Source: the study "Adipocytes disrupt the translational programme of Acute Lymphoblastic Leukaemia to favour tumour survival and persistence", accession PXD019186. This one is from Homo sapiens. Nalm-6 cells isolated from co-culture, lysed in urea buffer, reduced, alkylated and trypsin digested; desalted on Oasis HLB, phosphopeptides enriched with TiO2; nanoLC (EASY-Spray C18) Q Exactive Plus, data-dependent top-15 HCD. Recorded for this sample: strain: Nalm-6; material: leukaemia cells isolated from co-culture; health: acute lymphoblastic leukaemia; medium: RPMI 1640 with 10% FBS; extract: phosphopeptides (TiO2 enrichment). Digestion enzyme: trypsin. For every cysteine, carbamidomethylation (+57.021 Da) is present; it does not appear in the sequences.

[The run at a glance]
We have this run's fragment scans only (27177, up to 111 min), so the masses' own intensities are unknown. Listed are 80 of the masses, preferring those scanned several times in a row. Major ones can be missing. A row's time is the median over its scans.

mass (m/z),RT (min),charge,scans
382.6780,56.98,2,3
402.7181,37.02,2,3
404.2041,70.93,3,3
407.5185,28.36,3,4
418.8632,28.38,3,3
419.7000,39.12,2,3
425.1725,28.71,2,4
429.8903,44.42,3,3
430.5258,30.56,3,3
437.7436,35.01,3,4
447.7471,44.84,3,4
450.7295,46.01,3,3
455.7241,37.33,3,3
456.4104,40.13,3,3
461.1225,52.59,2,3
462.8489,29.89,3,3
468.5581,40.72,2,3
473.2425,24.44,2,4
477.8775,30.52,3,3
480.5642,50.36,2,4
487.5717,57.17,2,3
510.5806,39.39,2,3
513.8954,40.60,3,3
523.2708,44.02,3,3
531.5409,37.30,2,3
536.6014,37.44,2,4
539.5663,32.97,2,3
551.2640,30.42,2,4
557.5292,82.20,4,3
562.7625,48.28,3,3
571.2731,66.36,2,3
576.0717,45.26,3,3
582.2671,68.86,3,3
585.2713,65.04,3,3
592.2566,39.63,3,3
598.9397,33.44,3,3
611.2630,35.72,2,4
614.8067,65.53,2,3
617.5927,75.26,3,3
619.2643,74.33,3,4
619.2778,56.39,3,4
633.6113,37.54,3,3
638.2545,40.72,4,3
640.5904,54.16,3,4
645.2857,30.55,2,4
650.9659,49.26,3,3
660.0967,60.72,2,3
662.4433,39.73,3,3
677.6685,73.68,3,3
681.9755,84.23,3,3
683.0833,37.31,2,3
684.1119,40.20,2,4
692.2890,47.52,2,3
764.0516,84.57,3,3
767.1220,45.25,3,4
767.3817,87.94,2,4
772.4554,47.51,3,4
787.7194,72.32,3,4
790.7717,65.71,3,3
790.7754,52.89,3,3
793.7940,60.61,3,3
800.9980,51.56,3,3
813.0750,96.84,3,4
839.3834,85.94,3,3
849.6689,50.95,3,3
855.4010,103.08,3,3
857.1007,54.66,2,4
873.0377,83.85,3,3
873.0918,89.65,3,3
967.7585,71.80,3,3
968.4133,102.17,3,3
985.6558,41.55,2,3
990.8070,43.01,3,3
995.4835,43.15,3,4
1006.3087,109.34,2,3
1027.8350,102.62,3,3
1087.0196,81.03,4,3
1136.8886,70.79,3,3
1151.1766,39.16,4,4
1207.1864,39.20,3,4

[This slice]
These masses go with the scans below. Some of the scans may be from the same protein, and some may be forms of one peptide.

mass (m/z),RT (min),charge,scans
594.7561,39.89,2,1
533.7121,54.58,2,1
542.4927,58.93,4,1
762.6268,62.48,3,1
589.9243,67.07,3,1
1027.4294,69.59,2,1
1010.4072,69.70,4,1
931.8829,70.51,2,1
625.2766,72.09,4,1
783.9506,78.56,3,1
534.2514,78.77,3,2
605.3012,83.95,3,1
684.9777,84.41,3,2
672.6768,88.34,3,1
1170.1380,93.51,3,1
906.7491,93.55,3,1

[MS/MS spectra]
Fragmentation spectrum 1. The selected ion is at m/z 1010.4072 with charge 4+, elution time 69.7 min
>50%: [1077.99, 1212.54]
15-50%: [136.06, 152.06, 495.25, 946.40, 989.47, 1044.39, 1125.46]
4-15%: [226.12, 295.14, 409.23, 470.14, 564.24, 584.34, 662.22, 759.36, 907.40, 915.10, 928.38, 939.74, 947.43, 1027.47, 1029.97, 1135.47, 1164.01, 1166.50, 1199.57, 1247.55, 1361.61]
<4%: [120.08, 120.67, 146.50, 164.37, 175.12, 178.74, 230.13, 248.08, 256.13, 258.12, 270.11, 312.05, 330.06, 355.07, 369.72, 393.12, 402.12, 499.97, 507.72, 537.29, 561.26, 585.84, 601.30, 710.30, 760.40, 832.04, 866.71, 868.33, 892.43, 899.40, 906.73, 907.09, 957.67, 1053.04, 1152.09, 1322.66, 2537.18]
Suggested sequence: WAPHS(ph)PTAS(ph)QPQS(ph)PGDPTSLEEHGGEEPPEEQPHR
Confidence: fair
Other contenders: WAPHS(ph)PT(ph)ASQPQS(ph)PGDPTSLEEHGGEEPPEEQPHR, speculative; WAPHSPT(ph)AS(ph)QPQS(ph)PGDPTSLEEHGGEEPPEEQPHR, speculative
Same sequence; the site is what is uncertain.
Protein: Isoform 4 of Microtubule cross-linking factor 1 (MTCL1, Q9Y4B5-4)
Explained peaks under the best match: 175.12: y(1) | 226.12: int. QP | 230.13: a(2) | 258.12: b(2) | 270.11: int. PGD | 393.12: int. S(ph)QP | 402.12: int. PHS(ph) | 409.23: y(3) | 495.25: y(8) 2+ | 537.29: y(4) | 561.26: b(5)-H3PO4 | 662.22: int. PQS(ph)PGD | 759.36: b(7)-H3PO4 | 892.43: y(7) | 928.38: b(8) | 989.47: y(8) | 1077.99: y(19) 2+ | 1125.46: b(10)-H3PO4 | 1164.01: y(21) 2+ | 1212.54: y(22) 2+ | 1247.55: y(10) | 1361.61: y(12)

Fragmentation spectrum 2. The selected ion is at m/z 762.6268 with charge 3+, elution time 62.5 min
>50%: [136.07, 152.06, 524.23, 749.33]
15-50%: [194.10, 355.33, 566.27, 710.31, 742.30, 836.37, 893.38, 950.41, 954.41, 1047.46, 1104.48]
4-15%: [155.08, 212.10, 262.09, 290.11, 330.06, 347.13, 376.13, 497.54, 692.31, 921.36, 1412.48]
Suggested sequence: NM(ox)GGPYGGGNYGPGGSGGS(ph)GGYGGR
Confidence: good
Protein: Heterogeneous nuclear ribonucleoproteins A2/B1 (HNRNPA2B1, P22626)
Explained peaks: 155.08: int. GP | 212.10: int. GGP | 262.09: b(2) | 376.13: b(4) | 524.23: y(13)-H3PO4 2+ | 566.27: y(6) | 692.31: y(8)-H3PO4 | 749.33: y(9)-H3PO4 | 836.37: y(10)-H3PO4 | 893.38: y(11)-H3PO4 | 921.36: b(10) | 950.41: y(12)-H3PO4 | 1047.46: y(13)-H3PO4 | 1104.48: y(14)-H3PO4

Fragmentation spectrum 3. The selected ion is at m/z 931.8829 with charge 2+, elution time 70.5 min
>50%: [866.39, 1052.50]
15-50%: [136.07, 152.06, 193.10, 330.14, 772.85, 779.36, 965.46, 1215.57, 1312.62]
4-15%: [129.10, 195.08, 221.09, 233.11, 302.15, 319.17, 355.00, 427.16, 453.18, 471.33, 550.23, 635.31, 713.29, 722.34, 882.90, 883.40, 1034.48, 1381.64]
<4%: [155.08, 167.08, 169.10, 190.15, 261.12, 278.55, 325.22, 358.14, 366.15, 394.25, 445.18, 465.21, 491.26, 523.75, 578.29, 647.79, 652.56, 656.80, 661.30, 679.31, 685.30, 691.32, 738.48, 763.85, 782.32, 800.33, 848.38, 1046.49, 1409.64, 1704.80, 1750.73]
Suggested sequence: GYYS(ph)PYSVSGSGSTAGSR
Confidence: firm
Protein: Plectin (PLEC, Q15149)
Explained peaks: 136.07: immonium Y | 193.10: a(2) | 221.09: b(2) | 261.12: int. PY | 302.15: y(3)-NH3 | 319.17: y(3) | 366.15: b(3)-H2O | 453.18: b(4)-H3PO4 | 491.26: y(5) | 550.23: b(5)-H3PO4 | 578.29: y(6) | 635.31: y(7) | 656.80: y(14) 2+ | 691.32: y(15)-H3PO4 2+ | 713.29: b(6)-H3PO4 | 722.34: y(8) | 772.85: y(16)-H3PO4 2+ | 779.36: y(9) | 800.33: b(7)-H3PO4 | 848.38: y(10)-H2O | 866.39: y(10) | 882.90: parent-H3PO4 2+ | 883.40: parent-H3PO4 2+ M+1 | 965.46: y(11) | 1034.48: y(12)-H2O | 1052.50: y(12) | 1215.57: y(13) | 1312.62: y(14) | 1381.64: y(15)-H3PO4

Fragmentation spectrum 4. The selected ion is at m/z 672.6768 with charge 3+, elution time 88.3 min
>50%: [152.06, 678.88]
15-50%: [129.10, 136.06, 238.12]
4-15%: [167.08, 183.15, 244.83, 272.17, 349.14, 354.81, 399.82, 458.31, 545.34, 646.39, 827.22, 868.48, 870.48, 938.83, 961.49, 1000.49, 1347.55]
Suggested sequence: GGS(ph)PAPLPAKVDEATSGLIR
Confidence: good
Protein: BRD4-interacting chromatin-remodeling complex-associated protein (BICRA, Q9NZM4)
Explained peaks: 458.31: y(4) | 545.34: y(5) | 646.39: y(6) | 678.88: y(13) 2+

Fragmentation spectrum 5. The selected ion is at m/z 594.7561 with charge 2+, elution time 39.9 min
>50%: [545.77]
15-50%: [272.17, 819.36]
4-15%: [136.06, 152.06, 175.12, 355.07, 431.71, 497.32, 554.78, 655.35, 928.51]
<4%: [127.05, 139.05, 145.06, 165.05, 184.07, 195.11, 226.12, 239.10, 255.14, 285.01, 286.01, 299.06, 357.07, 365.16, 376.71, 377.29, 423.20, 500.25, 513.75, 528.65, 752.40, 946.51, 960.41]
Suggested sequence: IDRDSYS(ph)PR
Confidence: good
Other contenders: IDRDS(ph)YSPR, speculative
Same sequence; the site is what is uncertain.
Protein: Protein SCAF11 (SCAF11, Q99590)
Explained peaks under the best match: 175.12: y(1) | 255.14: y(2)-NH3 | 272.17: y(2) | 431.71: y(7)-H3PO4 2+ | 500.25: b(4) | 545.77: parent-H3PO4 2+ | 819.36: b(7)-H3PO4 | 960.41: y(7)

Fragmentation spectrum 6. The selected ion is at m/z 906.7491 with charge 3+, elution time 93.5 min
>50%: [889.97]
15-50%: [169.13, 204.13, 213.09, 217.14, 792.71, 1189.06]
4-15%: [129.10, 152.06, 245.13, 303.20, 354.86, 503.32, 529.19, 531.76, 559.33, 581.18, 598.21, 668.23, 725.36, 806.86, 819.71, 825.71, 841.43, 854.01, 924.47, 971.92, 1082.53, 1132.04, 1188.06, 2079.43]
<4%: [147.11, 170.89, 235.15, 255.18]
Suggested sequence: IMPDSNDS(ph)PPAEREPGEVVDSLVGK
Confidence: good
Other contenders: IMPDS(ph)NDSPPAEREPGEVVDSLVGK, speculative
Same sequence; the site is what is uncertain.
Protein: Spindlin-1 (SPIN1, Q9Y657)
Explained peaks under the best match: 129.10: y(1)-H2O | 147.11: y(1) | 204.13: y(2) | 213.09: int. PD | 217.14: a(2) | 245.13: b(2) | 303.20: y(3) | 503.32: y(5) | 529.19: int. PDSND | 841.43: y(16) 2+ | 889.97: y(17) 2+ | 1082.53: y(21)-H3PO4 2+

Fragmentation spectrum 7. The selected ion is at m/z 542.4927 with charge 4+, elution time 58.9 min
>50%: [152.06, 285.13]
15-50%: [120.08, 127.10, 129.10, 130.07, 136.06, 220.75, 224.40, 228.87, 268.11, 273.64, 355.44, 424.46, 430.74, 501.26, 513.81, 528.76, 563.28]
Suggested sequence: FHSPSTTWS(ph)PNKDTPQEK
Confidence: tentative
Other contenders: FHSPSTTWSPNKDT(ph)PQEK, speculative
Same sequence; the site is what is uncertain.
Protein: Protein SCAF11 (SCAF11, Q99590), if the peptide is right
Explained peaks under the best match: 120.08: immonium F | 129.10: y(1)-H2O | 285.13: b(2) | 501.26: y(4) | 528.76: y(9) 2+ | 563.28: y(10)-H3PO4 2+

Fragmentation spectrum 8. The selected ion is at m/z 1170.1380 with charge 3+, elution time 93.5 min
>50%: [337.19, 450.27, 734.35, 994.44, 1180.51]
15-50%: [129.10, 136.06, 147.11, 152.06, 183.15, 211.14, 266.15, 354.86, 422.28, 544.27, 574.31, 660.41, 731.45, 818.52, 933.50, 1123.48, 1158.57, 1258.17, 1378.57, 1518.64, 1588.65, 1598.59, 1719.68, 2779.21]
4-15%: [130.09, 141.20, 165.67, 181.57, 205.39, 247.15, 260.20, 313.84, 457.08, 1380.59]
Suggested sequence: LPPAAPIADSENNNSTMAS(ph)AS(ph)EGEMECGQELK
Confidence: speculative
Other contenders: LPPAAPIADSENNNS(ph)TMASAS(ph)EGEMECGQELK, speculative; LPPAAPIADSENNNST(ph)MASAS(ph)EGEMECGQELK, speculative; LPPAAPIADS(ph)ENNNSTMASAS(ph)EGEMECGQELK, speculative
Same sequence; the site is what is uncertain.
Protein: E3 ubiquitin-protein ligase RNF213 (RNF213, Q63HN8), if the peptide is right
Explained peaks under the best match: 129.10: y(1)-H2O | 130.09: y(1)-NH3 | 147.11: y(1) | 183.15: a(2) | 211.14: b(2) | 260.20: y(2) | 266.15: int. PPA | 337.19: int. PPAA | 422.28: a(5) | 450.27: b(5) | 574.31: y(5) | 660.41: b(7) | 731.45: b(8) | 734.35: y(6) | 933.50: b(10) | 994.44: y(8) | 1123.48: y(9) | 1158.57: b(12)-H2O | 1180.51: y(10) | 1378.57: y(12)-H3PO4

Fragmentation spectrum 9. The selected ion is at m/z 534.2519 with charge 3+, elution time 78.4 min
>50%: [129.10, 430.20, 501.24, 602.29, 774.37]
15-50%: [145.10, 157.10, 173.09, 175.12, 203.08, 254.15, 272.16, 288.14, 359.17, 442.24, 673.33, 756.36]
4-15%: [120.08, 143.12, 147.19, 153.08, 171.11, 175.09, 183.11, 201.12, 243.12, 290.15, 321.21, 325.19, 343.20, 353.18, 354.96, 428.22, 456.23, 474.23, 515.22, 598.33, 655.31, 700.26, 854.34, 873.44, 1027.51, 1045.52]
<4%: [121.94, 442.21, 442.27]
Suggested sequence: GVMAVTAVTATAAS(ph)DR
Confidence: firm
Protein: Hepatoma-derived growth factor-related protein 2 (HDGFL2, Q7Z4V5)
Explained peaks: 129.10: a(2) | 143.12: int. AV-CO | 145.10: int. TA-CO | 157.10: b(2) | 171.11: int. AV | 173.09: int. TA | 175.12: y(1) | 183.11: int. VT-H2O | 201.12: int. VT | 203.08: int. MA | 254.15: int. AVT-H2O | 272.16: int. AVT | 288.14: b(3) | 290.15: y(2) | 343.20: int. AVTA | 359.17: b(4) | 430.20: y(4)-H3PO4 | 501.24: y(5)-H3PO4 | 602.29: y(6)-H3PO4 | 673.33: y(7)-H3PO4 | 700.26: y(6) | 774.37: y(8)-H3PO4 | 854.34: y(8)-H2O | 873.44: y(9)-H3PO4 | 1045.52: y(11)-H3PO4

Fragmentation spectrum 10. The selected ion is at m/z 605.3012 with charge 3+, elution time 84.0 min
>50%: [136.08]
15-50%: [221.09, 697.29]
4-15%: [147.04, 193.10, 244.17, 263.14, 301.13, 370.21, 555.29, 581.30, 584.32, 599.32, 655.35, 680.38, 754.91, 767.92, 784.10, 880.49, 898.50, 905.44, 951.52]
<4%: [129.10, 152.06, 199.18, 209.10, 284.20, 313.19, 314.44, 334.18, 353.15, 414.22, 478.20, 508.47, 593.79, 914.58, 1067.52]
Suggested sequence: YGLIYHASLVGQTS(ph)PK
Confidence: good
Protein: Nucleolar protein 58 (NOP58, Q9Y2X3)
Explained peaks: 129.10: y(1)-H2O | 136.08: immonium Y | 193.10: a(2) | 209.10: int. HA | 221.09: b(2) | 244.17: y(2) | 284.20: int. GLI | 301.13: int. YH | 313.19: y(3)-H3PO4 | 334.18: b(3) | 593.79: y(11)-H2O 2+ | 599.32: y(6)-H3PO4 | 697.29: y(6) | 898.50: y(9)-H3PO4 | 905.44: b(8) | 1067.52: y(10)

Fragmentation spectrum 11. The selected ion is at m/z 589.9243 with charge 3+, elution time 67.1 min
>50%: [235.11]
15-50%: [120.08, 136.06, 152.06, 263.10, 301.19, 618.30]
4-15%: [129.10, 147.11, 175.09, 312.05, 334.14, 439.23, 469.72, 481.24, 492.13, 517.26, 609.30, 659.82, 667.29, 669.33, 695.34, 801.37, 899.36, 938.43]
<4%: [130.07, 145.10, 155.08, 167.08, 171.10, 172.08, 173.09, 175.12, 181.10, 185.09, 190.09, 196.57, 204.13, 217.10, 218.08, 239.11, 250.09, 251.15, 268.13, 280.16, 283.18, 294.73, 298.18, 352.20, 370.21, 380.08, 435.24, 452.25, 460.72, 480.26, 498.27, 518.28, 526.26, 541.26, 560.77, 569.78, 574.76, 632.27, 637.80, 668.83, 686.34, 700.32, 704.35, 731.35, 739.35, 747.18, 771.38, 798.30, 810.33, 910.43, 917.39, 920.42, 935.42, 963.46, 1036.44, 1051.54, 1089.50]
Suggested sequence: DFATPSLHTSDQS(ph)PGK
Confidence: good
Protein: E3 ubiquitin-protein ligase RNF213 (RNF213, Q63HN8)
Explained peaks: 120.08: immonium F | 129.10: y(1)-H2O | 145.10: int. AT-CO | 147.11: y(1) | 155.08: int. PG | 167.08: int. PS-H2O | 173.09: int. AT | 185.09: int. PS | 204.13: y(2) | 235.11: a(2) | 239.11: int. HT | 251.15: int. LH | 263.10: b(2) | 280.16: int. PSL-H2O | 283.18: y(3)-H2O | 298.18: int. PSL | 301.19: y(3) | 334.14: b(3) | 352.20: int. LHT | 370.21: y(4)-H3PO4 | 435.24: int. PSLH | 439.23: int. SLHT | 469.72: y(9)-H3PO4 2+ | 498.27: y(5)-H3PO4 | 526.26: y(10)-H3PO4 2+ | 569.78: y(11)-H3PO4 2+ | 618.30: y(12)-H3PO4 2+ | 667.29: y(12) 2+ | 668.83: y(13)-H3PO4 2+ | 700.32: y(7)-H3PO4 | 704.35: y(14)-H3PO4 2+ | 798.30: y(7) | 801.37: y(8)-H3PO4 | 899.36: y(8) | 938.43: y(9)-H3PO4

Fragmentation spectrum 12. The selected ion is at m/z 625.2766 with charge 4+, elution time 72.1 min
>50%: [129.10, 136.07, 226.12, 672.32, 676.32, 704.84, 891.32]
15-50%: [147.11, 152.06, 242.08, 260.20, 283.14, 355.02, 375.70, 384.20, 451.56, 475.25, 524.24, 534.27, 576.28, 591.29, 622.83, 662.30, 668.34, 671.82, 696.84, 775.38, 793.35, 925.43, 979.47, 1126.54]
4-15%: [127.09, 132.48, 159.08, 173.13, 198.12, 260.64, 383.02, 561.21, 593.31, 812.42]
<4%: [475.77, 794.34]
Suggested sequence: APAS(ph)PGAGSDAQGPQFGWDHSLHK
Confidence: good
Protein: DDB1- and CUL4-associated factor 12 (DCAF12, Q5T6F0)
Explained peaks: 129.10: y(1)-H2O | 147.11: y(1) | 226.12: int. PGA | 283.14: int. QGP | 534.27: b(7)-H3PO4 | 561.21: b(6) | 591.29: b(8)-H3PO4 | 704.84: y(12) 2+ | 793.35: b(10)-H3PO4 | 891.32: b(10) | 979.47: y(8) | 1126.54: y(9)

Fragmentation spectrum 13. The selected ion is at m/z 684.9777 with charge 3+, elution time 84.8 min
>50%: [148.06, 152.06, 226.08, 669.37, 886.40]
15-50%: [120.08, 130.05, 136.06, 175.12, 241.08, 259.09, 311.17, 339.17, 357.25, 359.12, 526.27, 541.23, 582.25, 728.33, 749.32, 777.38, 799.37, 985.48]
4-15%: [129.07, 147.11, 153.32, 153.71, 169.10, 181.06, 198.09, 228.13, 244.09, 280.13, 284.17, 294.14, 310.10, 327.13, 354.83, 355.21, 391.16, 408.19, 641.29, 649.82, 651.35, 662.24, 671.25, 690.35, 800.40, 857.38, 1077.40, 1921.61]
Suggested sequence: S(ph)PTGPSNSFLANMGGTVAHK
Confidence: fair
Protein: Splicing factor 45 (RBM17, Q96I25), if the peptide is right
Explained peaks: 120.08: immonium F | 147.11: y(1) | 284.17: y(2) | 355.21: y(3) | 651.35: y(7)-H2O | 669.37: y(7) | 800.40: y(8) | 857.38: b(9)-H3PO4 | 985.48: y(10)

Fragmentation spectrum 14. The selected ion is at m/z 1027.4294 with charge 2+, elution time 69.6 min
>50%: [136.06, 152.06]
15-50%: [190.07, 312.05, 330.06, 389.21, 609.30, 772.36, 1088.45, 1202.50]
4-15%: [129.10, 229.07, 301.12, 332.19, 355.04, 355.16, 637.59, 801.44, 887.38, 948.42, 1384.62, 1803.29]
Suggested sequence: IGGDAGTS(ph)LNSNDYGYGGQK
Confidence: fair
Other contenders: IGGDAGT(ph)SLNSNDYGYGGQK, speculative
Same sequence; the site is what is uncertain.
Protein: Far upstream element-binding protein 1 (FUBP1, Q96AE4)
Explained peaks under the best match: 129.10: y(1)-H2O | 301.12: int. GGDA | 332.19: y(3) | 389.21: y(4) | 609.30: y(6) | 772.36: y(7) | 887.38: y(8) | 1088.45: y(10) | 1202.50: y(11) | 1384.62: y(13)-H3PO4

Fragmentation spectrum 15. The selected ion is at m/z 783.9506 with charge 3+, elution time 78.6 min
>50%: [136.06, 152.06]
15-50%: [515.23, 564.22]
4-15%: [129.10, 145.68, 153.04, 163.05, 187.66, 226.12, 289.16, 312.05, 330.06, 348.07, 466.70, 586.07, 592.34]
Suggested sequence: NMGGPYGGGNYGPGGS(ph)GGS(ph)GGYGGR
Confidence: speculative
Other contenders: NMGGPYGGGNYGPGGSGGS(ph)GGY(ph)GGR, speculative; NMGGPYGGGNYGPGGS(ph)GGSGGY(ph)GGR, speculative
Same sequence; the site is what is uncertain.
Protein: Heterogeneous nuclear ribonucleoproteins A2/B1 (HNRNPA2B1, P22626), if the peptide is right
Explained peaks under the best match: 289.16: y(3) | 564.22: y(13)-H3PO4 2+

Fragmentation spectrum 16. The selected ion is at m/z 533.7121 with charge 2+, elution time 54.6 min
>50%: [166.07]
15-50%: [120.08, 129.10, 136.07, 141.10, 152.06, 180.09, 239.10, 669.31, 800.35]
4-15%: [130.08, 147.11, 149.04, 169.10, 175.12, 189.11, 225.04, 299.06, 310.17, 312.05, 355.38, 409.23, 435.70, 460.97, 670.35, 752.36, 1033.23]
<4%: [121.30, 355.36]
Suggested sequence: S(ph)VMTEEYK
Confidence: good
Protein: Far upstream element-binding protein 1 (FUBP1, Q96AE4)
Explained peaks: 129.10: y(1)-H2O | 130.08: y(1)-NH3 | 147.11: y(1) | 169.10: b(2)-H3PO4 | 310.17: y(2) | 669.31: y(5) | 800.35: y(6)

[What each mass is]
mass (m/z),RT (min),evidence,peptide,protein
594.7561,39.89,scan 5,IDRDSYS(ph)PR (site uncertain),SCAF11
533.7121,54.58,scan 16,S(ph)VMTEEYK,FUBP1
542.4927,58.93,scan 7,FHSPSTTWS(ph)PNKDTPQEK (only a guess),"SCAF11, if the peptide is right"
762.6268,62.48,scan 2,NM(ox)GGPYGGGNYGPGGSGGS(ph)GGYGGR,HNRNPA2B1
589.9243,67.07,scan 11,DFATPSLHTSDQS(ph)PGK,RNF213
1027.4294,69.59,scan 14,IGGDAGTS(ph)LNSNDYGYGGQK (site uncertain),FUBP1
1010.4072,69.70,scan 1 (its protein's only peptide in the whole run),WAPHS(ph)PTAS(ph)QPQS(ph)PGDPTSLEEHGGEEPPEEQPHR (site uncertain),MTCL1 (rests on one peptide)
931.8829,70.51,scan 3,GYYS(ph)PYSVSGSGSTAGSR,PLEC
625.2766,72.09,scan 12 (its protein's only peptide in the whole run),APAS(ph)PGAGSDAQGPQFGWDHSLHK,DCAF12 (rests on one peptide)
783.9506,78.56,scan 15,NMGGPYGGGNYGPGGS(ph)GGS(ph)GGYGGR (only a guess),"HNRNPA2B1, if the peptide is right"
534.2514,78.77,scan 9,GVMAVTAVTATAAS(ph)DR,HDGFL2
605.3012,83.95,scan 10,YGLIYHASLVGQTS(ph)PK,NOP58
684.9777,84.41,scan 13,S(ph)PTGPSNSFLANMGGTVAHK (uncertain),"RBM17, if the peptide is right"
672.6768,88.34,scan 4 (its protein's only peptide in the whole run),GGS(ph)PAPLPAKVDEATSGLIR,BICRA (rests on one peptide)
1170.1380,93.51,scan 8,LPPAAPIADSENNNSTMAS(ph)AS(ph)EGEMECGQELK (only a guess),"RNF213, if the peptide is right"
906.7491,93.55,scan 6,IMPDSNDS(ph)PPAEREPGEVVDSLVGK (site uncertain),SPIN1

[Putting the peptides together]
- Scans 14 and 16: 2 peptides of Far upstream element-binding protein 1 (FUBP1, Q96AE4). These scans cover residues 45-64 and 99-106 of its 644 residues.